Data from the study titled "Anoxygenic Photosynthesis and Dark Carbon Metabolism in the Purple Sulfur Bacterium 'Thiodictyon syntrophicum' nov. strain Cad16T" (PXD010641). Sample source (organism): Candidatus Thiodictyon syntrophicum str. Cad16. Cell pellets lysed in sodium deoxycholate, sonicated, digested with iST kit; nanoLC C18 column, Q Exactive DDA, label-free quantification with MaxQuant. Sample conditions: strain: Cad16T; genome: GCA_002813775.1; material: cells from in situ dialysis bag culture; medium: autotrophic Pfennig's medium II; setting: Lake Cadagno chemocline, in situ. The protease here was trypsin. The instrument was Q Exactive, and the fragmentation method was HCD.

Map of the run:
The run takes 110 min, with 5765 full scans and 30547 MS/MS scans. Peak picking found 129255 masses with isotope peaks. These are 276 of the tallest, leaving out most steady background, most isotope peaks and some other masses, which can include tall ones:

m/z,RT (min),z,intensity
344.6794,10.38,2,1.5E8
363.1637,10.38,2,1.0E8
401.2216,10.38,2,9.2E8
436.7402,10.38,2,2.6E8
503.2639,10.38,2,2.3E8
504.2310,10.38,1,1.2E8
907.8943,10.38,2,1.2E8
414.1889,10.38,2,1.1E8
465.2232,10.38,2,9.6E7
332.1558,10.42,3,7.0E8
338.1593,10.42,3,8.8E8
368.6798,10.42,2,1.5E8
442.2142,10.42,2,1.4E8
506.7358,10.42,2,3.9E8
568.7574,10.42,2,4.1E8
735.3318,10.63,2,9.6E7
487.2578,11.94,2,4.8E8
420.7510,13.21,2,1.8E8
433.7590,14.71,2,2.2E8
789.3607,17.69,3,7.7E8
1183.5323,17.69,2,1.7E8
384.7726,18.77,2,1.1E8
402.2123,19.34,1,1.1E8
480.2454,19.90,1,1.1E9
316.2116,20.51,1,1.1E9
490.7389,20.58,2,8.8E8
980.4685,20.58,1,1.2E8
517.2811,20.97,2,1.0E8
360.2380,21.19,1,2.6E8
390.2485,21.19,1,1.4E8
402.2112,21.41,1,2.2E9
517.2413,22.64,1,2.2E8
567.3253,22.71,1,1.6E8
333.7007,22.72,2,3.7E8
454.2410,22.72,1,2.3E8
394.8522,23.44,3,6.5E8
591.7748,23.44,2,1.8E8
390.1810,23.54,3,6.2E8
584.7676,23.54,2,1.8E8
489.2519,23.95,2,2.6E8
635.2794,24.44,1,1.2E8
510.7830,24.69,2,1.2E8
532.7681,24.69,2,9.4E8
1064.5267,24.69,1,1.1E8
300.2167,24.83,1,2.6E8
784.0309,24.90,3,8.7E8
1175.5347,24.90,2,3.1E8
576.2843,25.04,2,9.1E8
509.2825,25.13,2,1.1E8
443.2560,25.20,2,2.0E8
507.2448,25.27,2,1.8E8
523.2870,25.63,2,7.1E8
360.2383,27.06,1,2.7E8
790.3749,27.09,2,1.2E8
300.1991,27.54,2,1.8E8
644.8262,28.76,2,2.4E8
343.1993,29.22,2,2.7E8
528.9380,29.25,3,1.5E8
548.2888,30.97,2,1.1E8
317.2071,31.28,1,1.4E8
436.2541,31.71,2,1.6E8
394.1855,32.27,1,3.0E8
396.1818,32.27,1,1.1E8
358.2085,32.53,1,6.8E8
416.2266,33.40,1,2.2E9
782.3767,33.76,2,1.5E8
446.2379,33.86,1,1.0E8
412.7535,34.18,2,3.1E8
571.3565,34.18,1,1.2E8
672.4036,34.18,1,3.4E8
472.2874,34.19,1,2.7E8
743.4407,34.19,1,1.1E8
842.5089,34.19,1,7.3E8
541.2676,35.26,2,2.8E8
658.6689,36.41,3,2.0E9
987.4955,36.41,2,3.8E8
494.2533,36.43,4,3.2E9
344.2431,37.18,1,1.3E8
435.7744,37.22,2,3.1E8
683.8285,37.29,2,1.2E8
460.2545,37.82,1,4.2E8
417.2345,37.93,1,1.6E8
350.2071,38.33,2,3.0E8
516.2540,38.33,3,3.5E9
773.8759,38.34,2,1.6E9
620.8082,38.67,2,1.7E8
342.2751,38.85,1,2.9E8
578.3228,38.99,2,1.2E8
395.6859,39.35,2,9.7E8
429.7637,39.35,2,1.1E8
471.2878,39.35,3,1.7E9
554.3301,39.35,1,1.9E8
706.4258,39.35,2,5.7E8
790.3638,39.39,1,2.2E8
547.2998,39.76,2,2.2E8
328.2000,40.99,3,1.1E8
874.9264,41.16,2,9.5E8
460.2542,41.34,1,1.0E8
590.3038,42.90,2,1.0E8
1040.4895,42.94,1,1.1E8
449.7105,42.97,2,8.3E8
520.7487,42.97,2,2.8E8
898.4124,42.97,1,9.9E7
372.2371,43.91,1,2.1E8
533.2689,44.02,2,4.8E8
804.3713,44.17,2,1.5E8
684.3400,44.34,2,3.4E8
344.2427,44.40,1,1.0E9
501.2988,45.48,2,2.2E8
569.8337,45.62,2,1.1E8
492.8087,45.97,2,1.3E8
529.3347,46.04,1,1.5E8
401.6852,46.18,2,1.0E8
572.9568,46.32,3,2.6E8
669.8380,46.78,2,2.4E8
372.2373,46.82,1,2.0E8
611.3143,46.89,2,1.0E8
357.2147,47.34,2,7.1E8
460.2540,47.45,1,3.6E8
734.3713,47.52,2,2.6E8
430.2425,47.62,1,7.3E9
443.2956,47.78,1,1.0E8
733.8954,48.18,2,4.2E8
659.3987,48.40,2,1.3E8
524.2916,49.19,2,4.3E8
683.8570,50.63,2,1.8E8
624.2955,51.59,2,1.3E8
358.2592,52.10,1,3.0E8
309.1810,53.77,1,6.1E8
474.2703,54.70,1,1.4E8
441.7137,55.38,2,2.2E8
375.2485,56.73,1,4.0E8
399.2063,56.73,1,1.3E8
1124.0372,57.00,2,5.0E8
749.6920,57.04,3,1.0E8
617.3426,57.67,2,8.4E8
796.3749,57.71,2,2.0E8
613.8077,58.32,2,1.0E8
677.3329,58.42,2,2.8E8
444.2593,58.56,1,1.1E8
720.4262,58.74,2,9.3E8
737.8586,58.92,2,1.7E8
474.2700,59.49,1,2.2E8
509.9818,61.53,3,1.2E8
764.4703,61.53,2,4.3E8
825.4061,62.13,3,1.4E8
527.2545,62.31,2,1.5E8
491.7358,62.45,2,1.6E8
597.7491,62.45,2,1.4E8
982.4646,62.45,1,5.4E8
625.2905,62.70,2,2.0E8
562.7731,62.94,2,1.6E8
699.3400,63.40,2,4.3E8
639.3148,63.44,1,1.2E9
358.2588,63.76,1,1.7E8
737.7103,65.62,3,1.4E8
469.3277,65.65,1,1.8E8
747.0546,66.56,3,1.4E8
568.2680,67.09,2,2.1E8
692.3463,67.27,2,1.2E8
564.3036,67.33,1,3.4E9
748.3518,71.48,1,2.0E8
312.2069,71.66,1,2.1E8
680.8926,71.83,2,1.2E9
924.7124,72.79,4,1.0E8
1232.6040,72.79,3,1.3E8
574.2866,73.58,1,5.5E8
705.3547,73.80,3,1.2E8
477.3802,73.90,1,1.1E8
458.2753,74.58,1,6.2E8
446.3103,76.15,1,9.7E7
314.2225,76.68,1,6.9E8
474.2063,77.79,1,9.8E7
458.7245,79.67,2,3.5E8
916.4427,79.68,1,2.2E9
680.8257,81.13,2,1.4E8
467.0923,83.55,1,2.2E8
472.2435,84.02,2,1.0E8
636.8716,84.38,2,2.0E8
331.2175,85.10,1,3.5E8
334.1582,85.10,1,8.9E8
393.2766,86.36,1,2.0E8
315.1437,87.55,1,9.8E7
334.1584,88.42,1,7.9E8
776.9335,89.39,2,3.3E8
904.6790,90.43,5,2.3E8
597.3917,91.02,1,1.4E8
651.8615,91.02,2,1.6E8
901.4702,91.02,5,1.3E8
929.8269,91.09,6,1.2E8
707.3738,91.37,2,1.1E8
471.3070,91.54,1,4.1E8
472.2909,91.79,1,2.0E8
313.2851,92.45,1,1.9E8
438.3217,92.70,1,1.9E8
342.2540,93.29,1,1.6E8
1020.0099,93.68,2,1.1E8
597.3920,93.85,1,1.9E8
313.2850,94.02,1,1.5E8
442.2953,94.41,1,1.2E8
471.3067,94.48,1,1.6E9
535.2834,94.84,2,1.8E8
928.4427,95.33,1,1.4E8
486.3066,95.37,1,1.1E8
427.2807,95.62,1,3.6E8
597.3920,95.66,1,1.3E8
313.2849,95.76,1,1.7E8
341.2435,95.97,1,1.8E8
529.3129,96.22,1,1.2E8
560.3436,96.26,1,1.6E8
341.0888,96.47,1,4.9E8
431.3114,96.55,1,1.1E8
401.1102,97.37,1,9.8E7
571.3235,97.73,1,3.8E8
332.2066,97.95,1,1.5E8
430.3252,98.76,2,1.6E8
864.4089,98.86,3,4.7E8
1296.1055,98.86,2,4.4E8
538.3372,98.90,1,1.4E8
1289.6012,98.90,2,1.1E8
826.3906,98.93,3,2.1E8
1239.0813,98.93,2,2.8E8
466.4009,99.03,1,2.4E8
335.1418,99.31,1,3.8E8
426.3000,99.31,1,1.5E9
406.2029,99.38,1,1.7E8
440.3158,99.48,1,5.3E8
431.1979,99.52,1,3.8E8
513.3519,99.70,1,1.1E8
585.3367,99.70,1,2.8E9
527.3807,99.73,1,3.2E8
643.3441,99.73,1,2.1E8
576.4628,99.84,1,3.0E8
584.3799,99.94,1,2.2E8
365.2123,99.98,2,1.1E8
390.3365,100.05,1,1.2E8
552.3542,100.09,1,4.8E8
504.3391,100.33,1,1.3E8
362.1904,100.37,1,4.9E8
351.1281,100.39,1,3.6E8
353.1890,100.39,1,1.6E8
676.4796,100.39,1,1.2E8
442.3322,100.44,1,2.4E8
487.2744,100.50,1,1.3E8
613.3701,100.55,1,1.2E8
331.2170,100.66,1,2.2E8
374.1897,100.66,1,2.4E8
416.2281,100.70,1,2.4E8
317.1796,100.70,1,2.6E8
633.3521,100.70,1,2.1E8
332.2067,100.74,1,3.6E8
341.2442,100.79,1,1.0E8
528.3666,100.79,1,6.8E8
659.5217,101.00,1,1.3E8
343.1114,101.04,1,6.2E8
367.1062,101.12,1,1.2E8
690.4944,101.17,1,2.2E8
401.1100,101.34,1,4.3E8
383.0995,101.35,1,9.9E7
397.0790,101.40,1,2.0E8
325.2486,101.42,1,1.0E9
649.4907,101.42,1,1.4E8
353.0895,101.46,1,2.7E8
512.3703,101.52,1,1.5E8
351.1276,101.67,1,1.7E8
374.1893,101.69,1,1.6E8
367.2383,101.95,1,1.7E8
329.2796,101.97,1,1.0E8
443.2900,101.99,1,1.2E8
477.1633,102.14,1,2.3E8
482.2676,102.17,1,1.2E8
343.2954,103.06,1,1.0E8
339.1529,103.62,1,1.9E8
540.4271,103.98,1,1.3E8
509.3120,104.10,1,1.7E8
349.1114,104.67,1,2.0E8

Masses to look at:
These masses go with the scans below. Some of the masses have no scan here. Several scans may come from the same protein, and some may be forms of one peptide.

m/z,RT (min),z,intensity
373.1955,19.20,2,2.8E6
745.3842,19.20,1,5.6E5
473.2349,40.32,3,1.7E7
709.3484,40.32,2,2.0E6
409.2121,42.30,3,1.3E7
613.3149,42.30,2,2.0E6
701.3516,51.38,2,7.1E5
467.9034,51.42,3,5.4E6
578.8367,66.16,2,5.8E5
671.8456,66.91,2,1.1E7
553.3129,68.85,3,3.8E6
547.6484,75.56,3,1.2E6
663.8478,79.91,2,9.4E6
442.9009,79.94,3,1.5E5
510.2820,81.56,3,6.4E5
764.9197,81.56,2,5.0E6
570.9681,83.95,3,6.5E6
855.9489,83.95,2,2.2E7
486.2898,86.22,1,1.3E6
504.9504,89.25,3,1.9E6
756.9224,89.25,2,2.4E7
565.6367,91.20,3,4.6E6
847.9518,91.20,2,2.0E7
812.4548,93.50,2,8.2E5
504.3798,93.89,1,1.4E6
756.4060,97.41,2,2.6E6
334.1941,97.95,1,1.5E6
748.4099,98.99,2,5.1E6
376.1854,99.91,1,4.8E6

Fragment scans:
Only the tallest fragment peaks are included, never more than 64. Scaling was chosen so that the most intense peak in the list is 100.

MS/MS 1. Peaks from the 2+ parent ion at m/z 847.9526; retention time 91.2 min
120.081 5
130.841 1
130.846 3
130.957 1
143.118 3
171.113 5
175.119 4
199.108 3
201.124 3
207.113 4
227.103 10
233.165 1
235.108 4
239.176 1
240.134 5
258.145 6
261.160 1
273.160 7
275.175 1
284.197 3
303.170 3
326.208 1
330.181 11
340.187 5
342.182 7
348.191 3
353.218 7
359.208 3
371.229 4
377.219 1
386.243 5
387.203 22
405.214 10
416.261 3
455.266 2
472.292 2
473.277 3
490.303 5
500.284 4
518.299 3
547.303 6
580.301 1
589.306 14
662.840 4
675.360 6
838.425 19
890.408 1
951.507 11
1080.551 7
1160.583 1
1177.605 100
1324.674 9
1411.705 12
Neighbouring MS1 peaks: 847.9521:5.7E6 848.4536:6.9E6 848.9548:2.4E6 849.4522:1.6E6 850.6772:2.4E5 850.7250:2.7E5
Matched peaks: 120.081 [immonium F] | 143.118 [a2] | 171.113 [b2] | 175.119 [y1] | 199.108 [int(PE-CO)] | 201.124 [int(IS)] | 207.113 [int(SF-CO)] | 227.103 [int(PE)] | 235.108 [int(SF)] | 240.134 [int(GIS-H2O)] | 258.145 [int(GIS)] | 284.197 [b3] | 330.181 [int(ISF-H2O)] | 340.187 [int(PEI)] | 348.191 [int(ISF)] | 353.218 [b4-H2O] | 371.229 [b4] | 405.214 [int(IYQ)] | 416.261 [y3] | 490.303 [a5] | 500.284 [b5-H2O] | 518.299 [b5] | 547.303 [y4] | 580.301 [y9-H2O^2] | 589.306 [y9^2] | 662.840 [y10^2] | 675.360 [y5] | 838.425 [y6] | 951.507 [y7] | 1080.551 [y8] | 1160.583 [y9-NH3] | 1177.605 [y9] | 1324.674 [y10] | 1411.705 [y11]
Sequences that fit:
1. LGISFPEIYQMQIR (99%)
Source protein: Pyruvate, phosphate dikinase (THSYN_04510, A0A2K8U4G1, Candidatus Thiodictyon)

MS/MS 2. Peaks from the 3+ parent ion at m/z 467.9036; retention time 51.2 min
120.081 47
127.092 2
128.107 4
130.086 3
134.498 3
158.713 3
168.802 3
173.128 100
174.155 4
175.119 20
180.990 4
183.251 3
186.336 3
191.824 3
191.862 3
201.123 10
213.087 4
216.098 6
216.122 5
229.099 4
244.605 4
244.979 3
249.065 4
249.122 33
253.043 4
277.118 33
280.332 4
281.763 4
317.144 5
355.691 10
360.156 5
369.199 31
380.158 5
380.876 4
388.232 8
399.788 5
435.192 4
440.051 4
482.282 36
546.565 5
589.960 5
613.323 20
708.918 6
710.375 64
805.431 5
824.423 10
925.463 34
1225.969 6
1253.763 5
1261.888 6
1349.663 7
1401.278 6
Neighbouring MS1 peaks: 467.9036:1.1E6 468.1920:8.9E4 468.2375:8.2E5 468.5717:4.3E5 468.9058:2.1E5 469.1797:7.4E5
Matched peaks: 120.081 [immonium F] | 173.128 [a2] | 175.119 [y1] | 201.123 [b2] | 216.098 [int(TN)] | 229.099 [int(PM)] | 249.122 [int(FE-CO)] | 277.118 [int(FE)] | 355.691 [y6^2] | 369.199 [y3] | 482.282 [y4] | 613.323 [y5] | 710.375 [y6] | 824.423 [y7] | 925.463 [y8]
Sequences that fit:
1. SLFETNPMLGHR (99%)
Source protein: Pyruvate, phosphate dikinase (THSYN_04510, A0A2K8U4G1, Candidatus Thiodictyon)

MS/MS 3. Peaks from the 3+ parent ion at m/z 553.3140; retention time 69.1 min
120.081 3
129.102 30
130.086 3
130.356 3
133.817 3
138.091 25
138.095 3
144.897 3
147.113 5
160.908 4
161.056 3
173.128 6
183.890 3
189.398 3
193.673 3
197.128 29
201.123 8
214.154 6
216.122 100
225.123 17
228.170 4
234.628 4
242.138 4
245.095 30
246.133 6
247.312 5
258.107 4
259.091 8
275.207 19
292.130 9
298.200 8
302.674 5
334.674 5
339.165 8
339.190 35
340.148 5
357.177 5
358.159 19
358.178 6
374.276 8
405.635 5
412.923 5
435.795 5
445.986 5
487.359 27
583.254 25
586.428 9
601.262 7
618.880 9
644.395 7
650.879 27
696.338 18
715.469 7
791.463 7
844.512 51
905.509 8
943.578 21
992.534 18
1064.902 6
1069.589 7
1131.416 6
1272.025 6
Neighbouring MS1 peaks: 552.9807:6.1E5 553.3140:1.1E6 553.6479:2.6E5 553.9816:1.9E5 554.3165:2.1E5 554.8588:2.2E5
Matched peaks: 129.102 [y1-H2O] | 130.086 [y1-NH3] | 147.113 [y1] | 214.154 [a2] | 225.123 [b2-NH3] | 275.207 [y2] | 339.165 [b3-H2O] | 340.148 [b3-NH3] | 357.177 [b3] | 358.159 [int(VEE)] | 358.178 [int(PM(+15.99)L)] | 374.276 [y3] | 487.359 [y4] | 583.254 [b5-H2O] | 586.428 [y5] | 601.262 [b5] | 618.880 [y11-CH4SO^2] | 650.879 [y11^2] | 696.338 [b6-H2O] | 715.469 [y6] | 844.512 [y7] | 943.578 [y8]
Sequences that fit:
1. QLDPM(+15.99)LVEEVIVKK via the M+1 peak (99%)
Source protein: Pyruvate, phosphate dikinase (THSYN_04510, A0A2K8U4G1, Candidatus Thiodictyon)

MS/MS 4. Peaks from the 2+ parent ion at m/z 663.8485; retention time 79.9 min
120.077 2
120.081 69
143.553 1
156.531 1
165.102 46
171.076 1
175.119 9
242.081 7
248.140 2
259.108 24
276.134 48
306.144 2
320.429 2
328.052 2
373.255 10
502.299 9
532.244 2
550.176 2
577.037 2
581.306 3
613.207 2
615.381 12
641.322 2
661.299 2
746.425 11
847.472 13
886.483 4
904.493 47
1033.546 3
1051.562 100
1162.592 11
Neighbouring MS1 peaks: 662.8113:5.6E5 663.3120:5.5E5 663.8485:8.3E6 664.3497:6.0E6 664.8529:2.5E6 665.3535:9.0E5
Matched peaks: 120.081 [immonium F] | 175.119 [y1] | 248.140 [a2] | 259.108 [b2-NH3] | 276.134 [b2] | 306.144 [int(FGT)] | 373.255 [y3] | 502.299 [y4] | 581.306 [y10-H2O^2] | 615.381 [y5] | 746.425 [y6] | 847.472 [y7] | 886.483 [y8-H2O] | 904.493 [y8] | 1033.546 [y9-H2O] | 1051.562 [y9] | 1162.592 [y10-NH3]
Sequences that fit:
1. FQFGTMIEVVR (99%)
Source protein: Pyruvate, phosphate dikinase (THSYN_04510, A0A2K8U4G1, Candidatus Thiodictyon)

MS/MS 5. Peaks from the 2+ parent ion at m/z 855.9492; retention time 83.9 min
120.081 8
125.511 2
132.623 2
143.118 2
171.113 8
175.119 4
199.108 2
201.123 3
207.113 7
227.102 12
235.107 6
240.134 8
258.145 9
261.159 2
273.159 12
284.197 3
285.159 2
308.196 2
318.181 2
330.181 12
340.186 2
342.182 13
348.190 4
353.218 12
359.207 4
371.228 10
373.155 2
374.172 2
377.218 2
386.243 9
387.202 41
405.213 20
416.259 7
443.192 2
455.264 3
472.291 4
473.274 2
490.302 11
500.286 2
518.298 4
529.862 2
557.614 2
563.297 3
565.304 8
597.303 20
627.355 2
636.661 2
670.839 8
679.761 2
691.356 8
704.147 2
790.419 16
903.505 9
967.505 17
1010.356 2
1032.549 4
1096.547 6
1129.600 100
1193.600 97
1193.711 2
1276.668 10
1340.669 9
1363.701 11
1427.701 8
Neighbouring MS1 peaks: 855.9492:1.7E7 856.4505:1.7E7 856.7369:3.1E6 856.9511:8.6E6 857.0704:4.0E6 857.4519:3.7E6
Against scan 1, this peptide measures about 15.99 Da heavier. Shared peaks include scan 1's b2, b3, b4, b5, y1 and y3. Moved by the same mass: scan 1's y4 to 563.297, y5 to 691.356, y7 to 967.505, y8 to 1096.547, y9 to 1193.600.
Matched peaks: 120.081 [immonium F] | 143.118 [a2] | 171.113 [b2] | 175.119 [y1] | 240.134 [int(GIS-H2O)] | 258.145 [int(GIS)] | 284.197 [b3] | 330.181 [int(ISF-H2O)] | 340.186 [int(PEI)] | 348.190 [int(ISF)] | 353.218 [b4-H2O] | 371.228 [b4] | 374.172 [int(FPE)] | 405.213 [int(IYQ)] | 416.259 [y3] | 490.302 [a5] | 500.286 [b5-H2O] | 518.298 [b5] | 563.297 [y4] | 565.304 [y9-CH4SO^2] | 597.303 [y9^2] | 627.355 [y5-CH4SO] | 670.839 [y10^2] | 691.356 [y5] | 790.419 [y6-CH4SO] | 903.505 [y7-CH4SO] | 967.505 [y7] | 1032.549 [y8-CH4SO] | 1096.547 [y8] | 1129.600 [y9-CH4SO] | 1193.600 [y9] | 1276.668 [y10-CH4SO] | 1340.669 [y10] | 1363.701 [y11-CH4SO] | 1427.701 [y11]
Sequences that fit:
1. LGISFPEIYQM(+15.99)QIR (99%)
Source protein: Pyruvate, phosphate dikinase (THSYN_04510, A0A2K8U4G1, Candidatus Thiodictyon)

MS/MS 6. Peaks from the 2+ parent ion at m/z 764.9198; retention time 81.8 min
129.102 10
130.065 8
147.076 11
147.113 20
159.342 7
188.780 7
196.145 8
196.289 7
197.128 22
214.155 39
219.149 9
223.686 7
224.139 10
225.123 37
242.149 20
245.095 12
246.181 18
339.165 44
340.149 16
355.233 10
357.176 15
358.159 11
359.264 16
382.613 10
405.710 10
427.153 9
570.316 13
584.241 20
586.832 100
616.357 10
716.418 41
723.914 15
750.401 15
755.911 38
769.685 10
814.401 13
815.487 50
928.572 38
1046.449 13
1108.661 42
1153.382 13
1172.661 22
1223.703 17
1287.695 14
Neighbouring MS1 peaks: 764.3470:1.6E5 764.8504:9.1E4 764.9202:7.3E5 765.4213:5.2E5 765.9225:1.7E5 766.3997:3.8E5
Matched peaks: 129.102 [y1-H2O] | 147.113 [y1] | 214.155 [a2] | 224.139 [b2-H2O] | 225.123 [b2-NH3] | 242.149 [b2] | 245.095 [int(PM(+15.99))] | 246.181 [y2] | 339.165 [b3-H2O] | 340.149 [b3-NH3] | 357.176 [b3] | 358.159 [int(VEE)] | 359.264 [y3] | 584.241 [b5-NH3] | 586.832 [y10^2] | 716.418 [y6] | 755.911 [p-H2O^2] | 815.487 [y7] | 928.572 [y8] | 1108.661 [y10-CH4SO] | 1172.661 [y10] | 1287.695 [y11]
Sequences that fit:
1. QLDPM(+15.99)LVEEVIVK (99%)
Source protein: Pyruvate, phosphate dikinase (THSYN_04510, A0A2K8U4G1, Candidatus Thiodictyon)

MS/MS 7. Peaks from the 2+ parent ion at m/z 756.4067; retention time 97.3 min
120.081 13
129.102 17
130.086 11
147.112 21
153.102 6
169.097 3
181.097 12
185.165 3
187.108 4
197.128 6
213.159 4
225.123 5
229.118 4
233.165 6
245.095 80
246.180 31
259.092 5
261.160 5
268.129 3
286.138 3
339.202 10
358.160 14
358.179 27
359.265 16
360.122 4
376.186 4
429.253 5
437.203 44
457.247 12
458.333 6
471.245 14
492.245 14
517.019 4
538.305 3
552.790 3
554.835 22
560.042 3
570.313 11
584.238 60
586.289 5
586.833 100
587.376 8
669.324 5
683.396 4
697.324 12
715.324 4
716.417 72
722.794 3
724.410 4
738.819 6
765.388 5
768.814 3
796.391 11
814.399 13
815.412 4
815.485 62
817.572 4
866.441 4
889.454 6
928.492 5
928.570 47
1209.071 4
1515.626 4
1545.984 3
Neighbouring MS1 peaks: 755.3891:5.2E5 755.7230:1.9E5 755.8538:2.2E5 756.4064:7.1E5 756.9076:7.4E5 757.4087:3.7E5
Compared with scan 6, this peptide measures about 17.03 Da lighter. Recurring here: that scan's y1, y2, y3, y6, y7, y8 and y10^2. Shifted by that mass: that scan's b2 to 225.123.
Matched peaks: 129.102 [y1-H2O] | 130.086 [y1-NH3] | 147.112 [y1] | 185.165 [int(LV-CO)] | 197.128 [a2] | 213.159 [int(LV)] | 225.123 [b2] | 229.118 [int(LD)] | 245.095 [int(PM(+15.99))] | 246.180 [y2] | 259.092 [int(EE)] | 358.160 [int(VEE)] | 358.179 [int(PM(+15.99)L)] | 359.265 [y3] | 360.122 [int(DPM(+15.99))] | 437.203 [b4] | 457.247 [int(PM(+15.99)LV)] | 458.333 [y4] | 471.245 [int(LVEE)] | 538.305 [y9^2] | 554.835 [y10-CH4SO^2] | 584.238 [b5] | 586.289 [int(PM(+15.99)LVE)] | 586.833 [y10^2] | 587.376 [y5] | 669.324 [a6] | 697.324 [b6] | 716.417 [y6] | 724.410 [p-CH4SO^2] | 796.391 [b7] | 815.485 [y7] | 928.570 [y8]
Sequences that fit:
1. (-17.03)-QLDPM(+15.99)LVEEVIVK (99%)
Source protein: Pyruvate, phosphate dikinase (THSYN_04510, A0A2K8U4G1, Candidatus Thiodictyon)

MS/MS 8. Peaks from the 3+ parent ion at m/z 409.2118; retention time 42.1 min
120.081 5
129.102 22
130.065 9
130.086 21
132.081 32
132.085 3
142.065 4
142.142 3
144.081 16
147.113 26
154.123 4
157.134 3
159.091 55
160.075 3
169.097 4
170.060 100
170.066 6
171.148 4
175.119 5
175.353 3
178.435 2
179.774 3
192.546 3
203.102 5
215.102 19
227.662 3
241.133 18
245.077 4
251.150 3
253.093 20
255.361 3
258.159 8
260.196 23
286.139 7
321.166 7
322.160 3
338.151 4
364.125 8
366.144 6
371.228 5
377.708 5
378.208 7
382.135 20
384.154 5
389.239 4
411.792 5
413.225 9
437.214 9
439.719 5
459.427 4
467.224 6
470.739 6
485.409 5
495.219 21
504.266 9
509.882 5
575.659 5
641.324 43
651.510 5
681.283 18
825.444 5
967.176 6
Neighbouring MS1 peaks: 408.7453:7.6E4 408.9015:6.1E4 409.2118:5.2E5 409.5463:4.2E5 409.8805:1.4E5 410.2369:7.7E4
Matched peaks: 129.102 [y1-H2O] | 130.086 [y1-NH3] | 147.113 [y1] | 159.091 [immonium W] | 258.159 [a2] | 260.196 [y2] | 286.139 [int(VDA)] | 321.166 [y5^2] | 364.125 [int(HDE-H2O)] | 371.228 [y3-H2O] | 377.708 [y6^2] | 382.135 [int(HDE)] | 389.239 [y3] | 413.225 [y7^2] | 437.214 [int(DAIH)] | 470.739 [y8^2] | 495.219 [int(IHDE)] | 504.266 [y4] | 641.324 [y5] | 825.444 [y7]
Sequences that fit:
1. WVDAIHDEIK (99%)
Source protein: Pyruvate, phosphate dikinase (THSYN_04510, A0A2K8U4G1, Candidatus Thiodictyon)

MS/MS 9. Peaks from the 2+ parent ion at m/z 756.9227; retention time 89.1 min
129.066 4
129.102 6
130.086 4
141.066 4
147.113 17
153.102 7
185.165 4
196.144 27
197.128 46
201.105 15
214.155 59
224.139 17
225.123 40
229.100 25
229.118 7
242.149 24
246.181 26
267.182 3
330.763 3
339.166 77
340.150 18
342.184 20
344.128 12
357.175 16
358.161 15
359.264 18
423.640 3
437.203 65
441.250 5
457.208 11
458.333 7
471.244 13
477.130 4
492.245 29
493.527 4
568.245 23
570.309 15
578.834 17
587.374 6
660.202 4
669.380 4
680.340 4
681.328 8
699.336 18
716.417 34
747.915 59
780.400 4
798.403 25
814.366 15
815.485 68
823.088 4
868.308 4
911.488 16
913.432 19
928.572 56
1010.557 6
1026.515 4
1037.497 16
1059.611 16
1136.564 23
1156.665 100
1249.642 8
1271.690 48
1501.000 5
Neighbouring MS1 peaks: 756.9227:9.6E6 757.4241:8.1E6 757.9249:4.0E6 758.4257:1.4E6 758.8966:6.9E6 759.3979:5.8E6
Against scan 6, this peptide measures about 15.99 Da lighter. Recurring here: scan 6's b2, b3, y1, y2, y3, y6, y7 and y8. Moved by the same mass, divided by the ion's charge: scan 6's y10 to 1156.665, y10^2 to 578.834, y11 to 1271.690.
Matched peaks: 129.102 [y1-H2O] | 130.086 [y1-NH3] | 147.113 [y1] | 201.105 [int(PM-CO)] | 214.155 [a2] | 224.139 [b2-H2O] | 225.123 [b2-NH3] | 229.100 [int(PM)] | 229.118 [int(LD)] | 242.149 [b2] | 246.181 [y2] | 339.166 [b3-H2O] | 340.150 [b3-NH3] | 342.184 [int(PML)] | 344.128 [int(DPM)] | 357.175 [b3] | 358.161 [int(VEE)] | 359.264 [y3] | 437.203 [b4-NH3] | 441.250 [int(PMLV)] | 457.208 [int(LDPM)] | 458.333 [y4] | 471.244 [int(LVEE)] | 568.245 [b5-NH3] | 578.834 [y10^2] | 587.374 [y5] | 680.340 [b6-H2O] | 681.328 [b6-NH3] | 699.336 [int(PMLVEE)] | 716.417 [y6] | 747.915 [p-H2O^2] | 780.400 [b7-NH3] | 815.485 [y7] | 928.572 [y8] | 1037.497 [b9-H2O] | 1059.611 [y9] | 1136.564 [b10-H2O] | 1156.665 [y10] | 1249.642 [b11-H2O] | 1271.690 [y11]
Sequences that fit:
1. QLDPMLVEEVIVK (99%)
Source protein: Pyruvate, phosphate dikinase (THSYN_04510, A0A2K8U4G1, Candidatus Thiodictyon)

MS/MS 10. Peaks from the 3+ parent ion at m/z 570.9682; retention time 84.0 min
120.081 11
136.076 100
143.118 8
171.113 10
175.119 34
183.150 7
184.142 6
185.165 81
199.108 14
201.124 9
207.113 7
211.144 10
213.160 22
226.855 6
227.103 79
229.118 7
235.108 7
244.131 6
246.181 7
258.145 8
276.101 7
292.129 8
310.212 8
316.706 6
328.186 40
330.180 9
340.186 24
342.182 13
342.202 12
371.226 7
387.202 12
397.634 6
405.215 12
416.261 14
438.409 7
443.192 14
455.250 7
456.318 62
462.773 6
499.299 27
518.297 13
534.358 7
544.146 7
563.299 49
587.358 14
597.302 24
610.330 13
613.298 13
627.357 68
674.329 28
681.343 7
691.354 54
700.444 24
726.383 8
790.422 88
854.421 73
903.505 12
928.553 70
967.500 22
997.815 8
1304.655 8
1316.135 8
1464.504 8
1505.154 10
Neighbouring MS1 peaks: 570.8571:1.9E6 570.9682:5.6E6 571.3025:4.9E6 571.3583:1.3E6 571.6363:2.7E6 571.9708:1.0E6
Same neutral mass as scan 5, in a different charge state and at about the same time. Recurring here: scan 5's b4, b5, y1, y3, y4, y5, y7 and y9^2.
Matched peaks: 120.081 [immonium F] | 136.076 [immonium Y] | 143.118 [a2] | 171.113 [b2] | 175.119 [y1] | 258.145 [int(GIS)] | 340.186 [int(PEI)] | 371.226 [b4] | 405.215 [int(IYQ)] | 416.261 [y3] | 499.299 [y4-CH4SO] | 518.297 [b5] | 563.299 [y4] | 597.302 [y9^2] | 627.357 [y5-CH4SO] | 674.329 [y5-NH3] | 691.354 [y5] | 726.383 [b7-H2O] | 790.422 [y6-CH4SO] | 854.421 [y6] | 903.505 [y7-CH4SO] | 967.500 [y7]
Sequences that fit:
1. LGISFPEIYQM(+15.99)QIR (99%)
Source protein: Pyruvate, phosphate dikinase (THSYN_04510, A0A2K8U4G1, Candidatus Thiodictyon)
Looks chimeric with: VIDLIMPIVK, charge 2, m/z 570.86; its peaks: 213.160 [b2] | 246.181 [y2] | 328.186 [b3] | 456.318 [y4] | 587.358 [y5] | 700.444 [y6] | 928.553 [y8]

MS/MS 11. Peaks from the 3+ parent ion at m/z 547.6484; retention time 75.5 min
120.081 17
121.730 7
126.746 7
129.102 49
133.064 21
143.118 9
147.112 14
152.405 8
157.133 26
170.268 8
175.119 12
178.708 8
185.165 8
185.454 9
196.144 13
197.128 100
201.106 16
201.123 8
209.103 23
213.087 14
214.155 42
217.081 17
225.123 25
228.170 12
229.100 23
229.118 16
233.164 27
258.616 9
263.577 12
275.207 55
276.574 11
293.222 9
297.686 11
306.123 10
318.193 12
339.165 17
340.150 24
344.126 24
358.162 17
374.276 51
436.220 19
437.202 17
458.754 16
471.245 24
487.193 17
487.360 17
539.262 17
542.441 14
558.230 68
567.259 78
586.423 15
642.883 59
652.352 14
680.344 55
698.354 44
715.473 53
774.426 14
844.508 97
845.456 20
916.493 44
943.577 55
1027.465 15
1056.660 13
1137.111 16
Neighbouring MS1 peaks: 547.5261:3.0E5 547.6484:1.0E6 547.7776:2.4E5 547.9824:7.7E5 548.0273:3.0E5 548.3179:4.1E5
Compared with scan 9, the neutral mass is about 128.09 Da heavier. The peaks in common include that scan's y1. Moved by the same mass: scan 9's y2 to 374.276 (y3 here), y3 to 487.360 (y4 here), y4 to 586.423 (y5 here), y5 to 715.473 (y6 here), y6 to 844.508 (y7 here).
Matched peaks: 129.102 [y1-H2O] | 147.112 [y1] | 201.106 [int(PM-CO)] | 201.123 [int(LD-CO)] | 213.087 [int(DP)] | 214.155 [a2] | 225.123 [b2-NH3] | 228.170 [int(VK)] | 229.100 [int(PM)] | 229.118 [int(LD)] | 275.207 [y2] | 339.165 [b3-H2O] | 340.150 [b3-NH3] | 344.126 [int(DPM)] | 358.162 [int(VEE)] | 374.276 [y3] | 436.220 [b4-H2O] | 437.202 [b4-NH3] | 471.245 [int(LVEE)] | 487.360 [y4] | 567.259 [b5-H2O] | 586.423 [y5] | 642.883 [y11^2] | 680.344 [b6-H2O] | 698.354 [b6] | 715.473 [y6] | 844.508 [y7] | 943.577 [y8] | 1056.660 [y9]
Sequences that fit:
1. QLDPMLVEEVIVKK (99%)
Source protein: Pyruvate, phosphate dikinase (THSYN_04510, A0A2K8U4G1, Candidatus Thiodictyon)

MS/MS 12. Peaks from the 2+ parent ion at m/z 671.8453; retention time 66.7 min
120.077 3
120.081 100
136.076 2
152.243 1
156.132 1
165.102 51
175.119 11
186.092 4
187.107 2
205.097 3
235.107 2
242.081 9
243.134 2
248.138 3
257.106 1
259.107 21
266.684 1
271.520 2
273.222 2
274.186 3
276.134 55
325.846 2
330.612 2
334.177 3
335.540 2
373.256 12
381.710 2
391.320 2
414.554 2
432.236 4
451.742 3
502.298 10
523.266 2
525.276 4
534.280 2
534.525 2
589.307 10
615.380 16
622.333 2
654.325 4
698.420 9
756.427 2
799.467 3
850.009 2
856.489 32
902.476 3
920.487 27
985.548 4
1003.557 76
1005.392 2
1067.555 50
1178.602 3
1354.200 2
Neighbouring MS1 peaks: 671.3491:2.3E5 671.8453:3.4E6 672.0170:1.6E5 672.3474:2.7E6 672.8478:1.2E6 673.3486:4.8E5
Against scan 4, this peptide measures about 15.99 Da heavier. Shared peaks include that scan's b2, y1, y3, y4 and y5. Moved by the same mass: scan 4's y8 to 920.487, y9 to 1067.555.
Matched peaks: 120.081 [immonium F] | 175.119 [y1] | 205.097 [int(FG)] | 243.134 [int(IE)] | 248.138 [a2] | 259.107 [b2-NH3] | 274.186 [y2] | 276.134 [b2] | 373.256 [y3] | 381.710 [y6^2] | 432.236 [y7^2] | 451.742 [y8-H2O^2] | 502.298 [y4] | 525.276 [y9-H2O^2] | 534.280 [y9^2] | 589.307 [y10-H2O^2] | 615.380 [y5] | 698.420 [y6-CH4SO] | 799.467 [y7-CH4SO] | 856.489 [y8-CH4SO] | 902.476 [y8-H2O] | 920.487 [y8] | 1003.557 [y9-CH4SO] | 1067.555 [y9]
Sequences that fit:
1. FQFGTM(+15.99)IEVVR (99%)
Source protein: Pyruvate, phosphate dikinase (THSYN_04510, A0A2K8U4G1, Candidatus Thiodictyon)

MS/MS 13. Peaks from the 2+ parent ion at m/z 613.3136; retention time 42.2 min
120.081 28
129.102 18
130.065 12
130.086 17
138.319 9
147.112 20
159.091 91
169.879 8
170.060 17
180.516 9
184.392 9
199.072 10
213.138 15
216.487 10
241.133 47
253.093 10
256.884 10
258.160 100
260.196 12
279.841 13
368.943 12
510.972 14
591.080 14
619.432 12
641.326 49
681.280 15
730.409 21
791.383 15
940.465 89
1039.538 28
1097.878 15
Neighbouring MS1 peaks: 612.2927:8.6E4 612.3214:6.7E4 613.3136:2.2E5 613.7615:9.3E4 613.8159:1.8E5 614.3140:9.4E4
The same neutral mass as scan 8, in a different charge state and at about the same time. Shared peaks include that scan's y1, y2 and y5.
Matched peaks: 129.102 [y1-H2O] | 130.086 [y1-NH3] | 147.112 [y1] | 159.091 [immonium W] | 253.093 [int(HD)] | 258.160 [a2] | 260.196 [y2] | 641.326 [y5] | 940.465 [y8] | 1039.538 [y9]
Sequences that fit:
1. WVDAIHDEIK (99%)
Source protein: Pyruvate, phosphate dikinase (THSYN_04510, A0A2K8U4G1, Candidatus Thiodictyon)

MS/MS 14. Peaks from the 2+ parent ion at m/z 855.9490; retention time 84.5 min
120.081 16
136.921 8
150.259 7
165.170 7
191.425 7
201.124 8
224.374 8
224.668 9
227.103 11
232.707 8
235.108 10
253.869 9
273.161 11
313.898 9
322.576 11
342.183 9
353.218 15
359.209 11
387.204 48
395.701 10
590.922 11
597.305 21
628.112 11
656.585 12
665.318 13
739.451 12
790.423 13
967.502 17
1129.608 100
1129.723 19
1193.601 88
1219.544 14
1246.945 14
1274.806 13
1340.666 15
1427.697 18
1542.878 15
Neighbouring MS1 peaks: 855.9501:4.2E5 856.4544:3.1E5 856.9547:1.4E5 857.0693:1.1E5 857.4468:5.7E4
The same precursor as scan 5. The peaks in common include scan 5's y7, y9, y9^2, y10 and y11.
Matched peaks: 120.081 [immonium F] | 353.218 [b4-H2O] | 597.305 [y9^2] | 790.423 [y6-CH4SO] | 967.502 [y7] | 1193.601 [y9] | 1340.666 [y10] | 1427.697 [y11]
Sequences that fit:
1. LGISFPEIYQM(+15.99)QIR (90%)
Source protein: Pyruvate, phosphate dikinase (THSYN_04510, A0A2K8U4G1, Candidatus Thiodictyon)

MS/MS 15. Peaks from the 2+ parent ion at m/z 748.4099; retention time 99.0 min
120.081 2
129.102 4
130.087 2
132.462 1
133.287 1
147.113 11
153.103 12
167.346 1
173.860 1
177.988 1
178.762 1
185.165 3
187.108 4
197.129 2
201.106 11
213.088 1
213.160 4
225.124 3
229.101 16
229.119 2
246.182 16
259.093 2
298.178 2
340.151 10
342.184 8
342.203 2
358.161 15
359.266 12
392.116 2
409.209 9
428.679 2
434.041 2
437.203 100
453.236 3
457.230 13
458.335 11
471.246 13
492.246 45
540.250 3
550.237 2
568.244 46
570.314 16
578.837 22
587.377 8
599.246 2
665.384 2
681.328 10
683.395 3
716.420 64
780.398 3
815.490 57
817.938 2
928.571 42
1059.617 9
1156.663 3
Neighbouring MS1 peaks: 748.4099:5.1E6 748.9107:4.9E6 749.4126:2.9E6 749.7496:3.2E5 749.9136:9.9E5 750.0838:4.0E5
Against scan 7, the neutral mass is about 15.99 Da lighter. Recurring here: that scan's y1, y2, y3, y4, y5, y6, y7 and y8. Moved by the same mass, divided by the ion's charge: that scan's b5 to 568.244, b6 to 681.328, b7 to 780.398, y10^2 to 578.837.
Matched peaks: 129.102 [y1-H2O] | 130.087 [y1-NH3] | 147.113 [y1] | 185.165 [int(LV-CO)] | 197.129 [a2] | 201.106 [int(PM-CO)] | 213.088 [int(DP)] | 213.160 [int(LV)] | 225.124 [b2] | 229.101 [int(PM)] | 229.119 [int(LD)] | 246.182 [y2] | 259.093 [int(EE)] | 340.151 [b3] | 342.184 [int(PML)] | 342.203 [int(LVE)] | 358.161 [int(VEE)] | 359.266 [y3] | 409.209 [a4] | 437.203 [b4] | 457.230 [int(VEEV)] | 458.335 [y4] | 471.246 [int(LVEE)] | 540.250 [a5] | 550.237 [b5-H2O] | 568.244 [b5] | 578.837 [y10^2] | 587.377 [y5] | 681.328 [b6] | 716.420 [y6] | 780.398 [b7] | 815.490 [y7] | 928.571 [y8] | 1059.617 [y9] | 1156.663 [y10]
Sequences that fit:
1. (-17.03)-QLDPMLVEEVIVK (99%)
Source protein: Pyruvate, phosphate dikinase (THSYN_04510, A0A2K8U4G1, Candidatus Thiodictyon)

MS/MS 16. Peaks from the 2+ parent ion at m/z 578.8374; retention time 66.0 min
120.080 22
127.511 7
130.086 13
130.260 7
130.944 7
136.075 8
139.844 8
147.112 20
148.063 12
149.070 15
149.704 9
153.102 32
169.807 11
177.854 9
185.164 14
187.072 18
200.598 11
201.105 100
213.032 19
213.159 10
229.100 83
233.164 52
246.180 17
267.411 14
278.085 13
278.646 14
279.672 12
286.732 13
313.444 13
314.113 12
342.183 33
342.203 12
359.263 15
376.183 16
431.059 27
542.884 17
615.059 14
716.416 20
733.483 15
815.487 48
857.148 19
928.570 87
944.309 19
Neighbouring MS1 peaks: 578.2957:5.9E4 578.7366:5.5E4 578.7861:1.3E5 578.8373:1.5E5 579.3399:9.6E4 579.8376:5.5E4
Relative to scan 9, this peptide measures about 356.17 Da lighter. The peaks in common include that scan's y1, y2, y3, y6, y7 and y8.
Matched peaks: 130.086 [y1-NH3] | 147.112 [y1] | 185.164 [int(LV-CO)] | 201.105 [a2] | 213.159 [int(LV)] | 229.100 [b2] | 246.180 [y2] | 342.183 [b3] | 342.203 [int(LVE)] | 359.263 [y3] | 716.416 [y6] | 815.487 [y7] | 928.570 [y8]
Sequences that fit:
1. PMLVEEVIVK (99%)
Source protein: Pyruvate, phosphate dikinase (THSYN_04510, A0A2K8U4G1, Candidatus Thiodictyon)

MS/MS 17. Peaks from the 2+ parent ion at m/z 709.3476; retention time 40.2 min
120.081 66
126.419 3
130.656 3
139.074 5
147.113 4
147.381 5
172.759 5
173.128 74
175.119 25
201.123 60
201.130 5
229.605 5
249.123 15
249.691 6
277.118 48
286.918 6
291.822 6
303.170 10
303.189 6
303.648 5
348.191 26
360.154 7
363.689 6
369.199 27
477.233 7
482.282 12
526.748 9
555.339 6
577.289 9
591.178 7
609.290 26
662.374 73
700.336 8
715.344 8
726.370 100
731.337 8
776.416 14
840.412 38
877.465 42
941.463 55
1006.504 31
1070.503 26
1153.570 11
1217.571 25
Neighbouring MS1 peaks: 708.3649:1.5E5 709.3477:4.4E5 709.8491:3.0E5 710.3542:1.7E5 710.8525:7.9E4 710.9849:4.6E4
Relative to scan 2, the neutral mass is about 15.99 Da heavier. The peaks in common include scan 2's b2, y1, y3 and y4. Shifted by that mass, divided by the ion's charge: scan 2's y6 to 726.370, y6^2 to 363.689, y7 to 840.412, y8 to 941.463.
Matched peaks: 120.081 [immonium F] | 173.128 [a2] | 175.119 [y1] | 201.123 [b2] | 249.123 [int(FE-CO)] | 277.118 [int(FE)] | 348.191 [b3] | 363.689 [y6^2] | 369.199 [y3] | 477.233 [b4] | 482.282 [y4] | 526.748 [y9-H2O^2] | 577.289 [y10-CH4SO^2] | 609.290 [y10^2] | 662.374 [y6-CH4SO] | 700.336 [p-H2O^2] | 726.370 [y6] | 776.416 [y7-CH4SO] | 840.412 [y7] | 877.465 [y8-CH4SO] | 941.463 [y8] | 1006.504 [y9-CH4SO] | 1070.503 [y9] | 1153.570 [y10-CH4SO] | 1217.571 [y10]
Sequences that fit:
1. SLFETNPM(+15.99)LGHR (99%)
Source protein: Pyruvate, phosphate dikinase (THSYN_04510, A0A2K8U4G1, Candidatus Thiodictyon)

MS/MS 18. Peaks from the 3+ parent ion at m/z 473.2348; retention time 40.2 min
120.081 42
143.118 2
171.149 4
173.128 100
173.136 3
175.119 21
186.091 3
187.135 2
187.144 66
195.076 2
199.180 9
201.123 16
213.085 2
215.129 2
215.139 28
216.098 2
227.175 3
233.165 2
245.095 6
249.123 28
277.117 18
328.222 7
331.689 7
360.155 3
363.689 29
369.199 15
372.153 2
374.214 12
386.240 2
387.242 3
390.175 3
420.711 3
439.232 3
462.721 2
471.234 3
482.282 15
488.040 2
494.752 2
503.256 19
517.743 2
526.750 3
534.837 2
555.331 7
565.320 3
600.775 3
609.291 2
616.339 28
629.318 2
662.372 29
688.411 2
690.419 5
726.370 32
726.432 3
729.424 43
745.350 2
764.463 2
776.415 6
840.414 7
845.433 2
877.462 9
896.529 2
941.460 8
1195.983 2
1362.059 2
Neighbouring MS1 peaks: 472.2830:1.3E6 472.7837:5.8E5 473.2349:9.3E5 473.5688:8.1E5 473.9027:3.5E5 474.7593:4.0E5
The same neutral mass as scan 17, at another charge and at about the same time. The peaks in common include that scan's y1, y3, y4, y6, y6^2, y7, y8 and y10^2.
Matched peaks: 120.081 [immonium F] | 173.128 [a2] | 175.119 [y1] | 201.123 [b2] | 216.098 [int(TN)] | 245.095 [int(PM(+15.99))] | 249.123 [int(FE-CO)] | 277.117 [int(FE)] | 331.689 [y6-CH4SO^2] | 363.689 [y6^2] | 369.199 [y3] | 420.711 [y7^2] | 439.232 [y8-CH4SO^2] | 462.721 [y8-NH3^2] | 471.234 [y8^2] | 482.282 [y4] | 526.750 [y9-H2O^2] | 565.320 [y5-CH4SO] | 600.775 [y10-NH3^2] | 609.291 [y10^2] | 629.318 [y5] | 662.372 [y6-CH4SO] | 726.370 [y6] | 776.415 [y7-CH4SO] | 840.414 [y7] | 877.462 [y8-CH4SO] | 941.460 [y8]
Sequences that fit:
1. SLFETNPM(+15.99)LGHR (99%)
Source protein: Pyruvate, phosphate dikinase (THSYN_04510, A0A2K8U4G1, Candidatus Thiodictyon)

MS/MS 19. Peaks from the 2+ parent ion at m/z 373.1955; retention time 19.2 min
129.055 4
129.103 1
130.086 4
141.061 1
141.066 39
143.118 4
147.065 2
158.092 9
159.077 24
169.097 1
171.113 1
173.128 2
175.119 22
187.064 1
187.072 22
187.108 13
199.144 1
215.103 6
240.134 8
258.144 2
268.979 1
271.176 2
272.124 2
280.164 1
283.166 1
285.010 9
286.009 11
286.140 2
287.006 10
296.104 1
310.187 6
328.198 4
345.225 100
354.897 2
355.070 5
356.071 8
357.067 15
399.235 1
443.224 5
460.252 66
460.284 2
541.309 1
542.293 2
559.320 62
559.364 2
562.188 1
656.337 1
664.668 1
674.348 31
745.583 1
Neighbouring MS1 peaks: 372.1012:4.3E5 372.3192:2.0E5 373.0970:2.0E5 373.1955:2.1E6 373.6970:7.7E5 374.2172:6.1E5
Matched peaks: 143.118 [int(GL-CO)] | 158.092 [y1-NH3] | 159.077 [a2] | 171.113 [int(GL)] | 175.119 [y1] | 187.072 [b2] | 187.108 [int(DV-CO)] | 215.103 [int(DV)] | 258.144 [a3] | 271.176 [y2-NH3] | 272.124 [int(VDG)] | 280.164 [y5^2] | 286.140 [b3] | 328.198 [y3-NH3] | 345.225 [y3] | 443.224 [y4-NH3] | 460.252 [y4] | 541.309 [y5-H2O] | 542.293 [y5-NH3] | 559.320 [y5] | 656.337 [y6-H2O] | 674.348 [y6]
Sequences that fit:
1. ADVDGLR (99%)
Source protein: Pyruvate, phosphate dikinase (THSYN_04510, A0A2K8U4G1, Candidatus Thiodictyon)

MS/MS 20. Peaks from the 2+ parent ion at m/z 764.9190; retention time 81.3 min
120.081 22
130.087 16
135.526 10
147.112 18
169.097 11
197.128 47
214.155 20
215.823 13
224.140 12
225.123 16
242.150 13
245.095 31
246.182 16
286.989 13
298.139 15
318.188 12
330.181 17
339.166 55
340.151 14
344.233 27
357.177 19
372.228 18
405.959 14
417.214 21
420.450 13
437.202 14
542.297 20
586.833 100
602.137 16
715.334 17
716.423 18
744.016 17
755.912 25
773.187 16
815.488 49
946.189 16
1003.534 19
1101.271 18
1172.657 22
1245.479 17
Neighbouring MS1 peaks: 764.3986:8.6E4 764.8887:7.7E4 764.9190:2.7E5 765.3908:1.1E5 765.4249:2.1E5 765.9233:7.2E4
The same precursor as scan 6. Shared peaks include that scan's b2, b3, y1, y2, y6, y7, y10 and y10^2.
Matched peaks: 130.087 [y1-NH3] | 147.112 [y1] | 214.155 [a2] | 224.140 [b2-H2O] | 225.123 [b2-NH3] | 242.150 [b2] | 245.095 [int(PM(+15.99))] | 246.182 [y2] | 339.166 [b3-H2O] | 340.151 [b3-NH3] | 357.177 [b3] | 437.202 [b4-NH3] | 586.833 [y10^2] | 715.334 [int(PM(+15.99)LVEE)] | 716.423 [y6] | 755.912 [p-H2O^2] | 815.488 [y7] | 1172.657 [y10]
Sequences that fit:
1. QLDPM(+15.99)LVEEVIVK (99%)
Source protein: Pyruvate, phosphate dikinase (THSYN_04510, A0A2K8U4G1, Candidatus Thiodictyon)

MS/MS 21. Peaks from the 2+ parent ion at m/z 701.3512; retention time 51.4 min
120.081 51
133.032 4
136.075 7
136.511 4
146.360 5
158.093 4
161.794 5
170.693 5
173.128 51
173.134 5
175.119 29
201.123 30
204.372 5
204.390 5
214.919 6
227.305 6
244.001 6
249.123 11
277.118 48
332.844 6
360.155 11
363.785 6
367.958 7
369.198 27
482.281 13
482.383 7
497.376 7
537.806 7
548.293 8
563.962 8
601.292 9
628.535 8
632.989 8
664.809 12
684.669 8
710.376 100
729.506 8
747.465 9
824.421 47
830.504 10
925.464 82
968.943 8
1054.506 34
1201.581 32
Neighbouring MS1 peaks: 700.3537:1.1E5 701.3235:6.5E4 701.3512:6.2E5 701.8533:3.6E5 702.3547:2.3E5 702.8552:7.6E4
The same neutral mass as scan 2, at another charge and at about the same time. Shared peaks include that scan's b2, y1, y3, y4, y6, y7 and y8.
Matched peaks: 120.081 [immonium F] | 158.093 [y1-NH3] | 173.128 [a2] | 175.119 [y1] | 201.123 [b2] | 249.123 [int(FE-CO)] | 277.118 [int(FE)] | 369.198 [y3] | 482.281 [y4] | 601.292 [y10^2] | 710.376 [y6] | 824.421 [y7] | 925.464 [y8] | 1054.506 [y9] | 1201.581 [y10]
Sequences that fit:
1. SLFETNPMLGHR (99%)
Source protein: Pyruvate, phosphate dikinase (THSYN_04510, A0A2K8U4G1, Candidatus Thiodictyon)

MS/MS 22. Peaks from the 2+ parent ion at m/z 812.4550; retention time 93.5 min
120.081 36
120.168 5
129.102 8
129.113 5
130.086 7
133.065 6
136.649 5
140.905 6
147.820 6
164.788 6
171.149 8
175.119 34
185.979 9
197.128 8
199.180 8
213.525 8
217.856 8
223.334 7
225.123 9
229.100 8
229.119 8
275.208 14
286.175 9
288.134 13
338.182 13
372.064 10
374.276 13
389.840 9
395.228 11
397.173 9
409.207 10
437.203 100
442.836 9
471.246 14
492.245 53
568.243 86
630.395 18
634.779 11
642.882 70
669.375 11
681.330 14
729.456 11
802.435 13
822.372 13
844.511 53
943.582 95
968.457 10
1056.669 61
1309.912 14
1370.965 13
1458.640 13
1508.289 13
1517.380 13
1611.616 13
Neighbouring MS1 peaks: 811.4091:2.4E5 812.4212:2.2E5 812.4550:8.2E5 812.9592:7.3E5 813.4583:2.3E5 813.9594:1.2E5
Against scan 11, this peptide measures about 17.03 Da lighter. The peaks in common include that scan's y2, y3, y7, y8, y9 and y11^2. Shifted by that mass: that scan's b6 to 681.330.
Matched peaks: 129.102 [y1-H2O] | 130.086 [y1-NH3] | 197.128 [a2] | 225.123 [b2] | 229.100 [int(PM)] | 229.119 [int(LD)] | 275.208 [y2] | 374.276 [y3] | 409.207 [a4] | 437.203 [b4] | 471.246 [int(LVEE)] | 568.243 [b5] | 642.882 [y11^2] | 681.330 [b6] | 844.511 [y7] | 943.582 [y8] | 1056.669 [y9]
Sequences that fit:
1. (-17.03)-QLDPMLVEEVIVKK (99%)
Source protein: Pyruvate, phosphate dikinase (THSYN_04510, A0A2K8U4G1, Candidatus Thiodictyon)

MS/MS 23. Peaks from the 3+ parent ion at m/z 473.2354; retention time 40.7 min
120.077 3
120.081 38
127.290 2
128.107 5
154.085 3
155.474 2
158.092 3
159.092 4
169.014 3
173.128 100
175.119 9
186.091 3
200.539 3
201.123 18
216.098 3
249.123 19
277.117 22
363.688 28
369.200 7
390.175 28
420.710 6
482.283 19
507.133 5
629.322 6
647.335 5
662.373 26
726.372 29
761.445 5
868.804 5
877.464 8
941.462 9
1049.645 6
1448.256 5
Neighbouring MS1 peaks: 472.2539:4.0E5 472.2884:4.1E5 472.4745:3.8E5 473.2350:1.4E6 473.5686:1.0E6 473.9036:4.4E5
The same precursor as scan 18. Shared peaks include that scan's y1, y3, y4, y5, y6, y6^2, y7^2 and y8.
Matched peaks: 120.081 [immonium F] | 158.092 [y1-NH3] | 173.128 [a2] | 175.119 [y1] | 201.123 [b2] | 216.098 [int(TN)] | 249.123 [int(FE-CO)] | 277.117 [int(FE)] | 363.688 [y6^2] | 369.200 [y3] | 420.710 [y7^2] | 482.283 [y4] | 629.322 [y5] | 662.373 [y6-CH4SO] | 726.372 [y6] | 877.464 [y8-CH4SO] | 941.462 [y8]
Sequences that fit:
1. SLFETNPM(+15.99)LGHR (99%)
Source protein: Pyruvate, phosphate dikinase (THSYN_04510, A0A2K8U4G1, Candidatus Thiodictyon)

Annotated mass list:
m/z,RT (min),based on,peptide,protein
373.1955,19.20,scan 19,ADVDGLR,"Pyruvate, phosphate dikinase (A0A2K8U4G1)"
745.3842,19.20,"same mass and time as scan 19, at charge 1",ADVDGLR,"Pyruvate, phosphate dikinase (A0A2K8U4G1)"
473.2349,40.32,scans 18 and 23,SLFETNPM(+15.99)LGHR,"Pyruvate, phosphate dikinase (A0A2K8U4G1)"
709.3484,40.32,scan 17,SLFETNPM(+15.99)LGHR,"Pyruvate, phosphate dikinase (A0A2K8U4G1)"
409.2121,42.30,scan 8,WVDAIHDEIK,"Pyruvate, phosphate dikinase (A0A2K8U4G1)"
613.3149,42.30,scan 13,WVDAIHDEIK,"Pyruvate, phosphate dikinase (A0A2K8U4G1)"
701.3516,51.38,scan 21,SLFETNPMLGHR,"Pyruvate, phosphate dikinase (A0A2K8U4G1)"
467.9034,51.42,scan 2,SLFETNPMLGHR,"Pyruvate, phosphate dikinase (A0A2K8U4G1)"
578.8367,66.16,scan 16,PMLVEEVIVK,"Pyruvate, phosphate dikinase (A0A2K8U4G1)"
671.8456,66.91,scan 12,FQFGTM(+15.99)IEVVR,"Pyruvate, phosphate dikinase (A0A2K8U4G1)"
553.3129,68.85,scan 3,QLDPM(+15.99)LVEEVIVKK via the M+1 peak,"Pyruvate, phosphate dikinase (A0A2K8U4G1)"
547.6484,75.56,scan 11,QLDPMLVEEVIVKK,"Pyruvate, phosphate dikinase (A0A2K8U4G1)"
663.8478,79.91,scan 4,FQFGTMIEVVR,"Pyruvate, phosphate dikinase (A0A2K8U4G1)"
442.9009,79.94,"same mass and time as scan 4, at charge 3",FQFGTMIEVVR,"Pyruvate, phosphate dikinase (A0A2K8U4G1)"
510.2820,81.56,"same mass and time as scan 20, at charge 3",QLDPM(+15.99)LVEEVIVK,"Pyruvate, phosphate dikinase (A0A2K8U4G1)"
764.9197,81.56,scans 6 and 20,QLDPM(+15.99)LVEEVIVK,"Pyruvate, phosphate dikinase (A0A2K8U4G1)"
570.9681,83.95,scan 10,LGISFPEIYQM(+15.99)QIR,"Pyruvate, phosphate dikinase (A0A2K8U4G1)"
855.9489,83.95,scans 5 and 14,LGISFPEIYQM(+15.99)QIR,"Pyruvate, phosphate dikinase (A0A2K8U4G1)"
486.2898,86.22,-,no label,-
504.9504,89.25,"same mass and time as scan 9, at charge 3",QLDPMLVEEVIVK,"Pyruvate, phosphate dikinase (A0A2K8U4G1)"
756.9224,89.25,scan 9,QLDPMLVEEVIVK,"Pyruvate, phosphate dikinase (A0A2K8U4G1)"
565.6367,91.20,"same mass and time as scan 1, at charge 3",LGISFPEIYQMQIR,"Pyruvate, phosphate dikinase (A0A2K8U4G1)"
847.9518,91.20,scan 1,LGISFPEIYQMQIR,"Pyruvate, phosphate dikinase (A0A2K8U4G1)"
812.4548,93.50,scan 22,(-17.03)-QLDPMLVEEVIVKK,"Pyruvate, phosphate dikinase (A0A2K8U4G1)"
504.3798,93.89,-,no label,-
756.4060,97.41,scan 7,(-17.03)-QLDPM(+15.99)LVEEVIVK,"Pyruvate, phosphate dikinase (A0A2K8U4G1)"
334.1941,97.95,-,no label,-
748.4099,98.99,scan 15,(-17.03)-QLDPMLVEEVIVK,"Pyruvate, phosphate dikinase (A0A2K8U4G1)"
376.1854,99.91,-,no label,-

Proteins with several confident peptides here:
- Scans 1, 2, 3, 4, 5, 6, 7, 8, 9, 10, 11, 12, 13, 14, 15, 16, 17, 18, 19, 20, 21, 22 and 23: 8 peptides of Pyruvate, phosphate dikinase (THSYN_04510, A0A2K8U4G1, Candidatus Thiodictyon). These scans cover residues 673-679, 681-694, 703-714, 718-731, 768-777 and 786-796 of its 925 residues.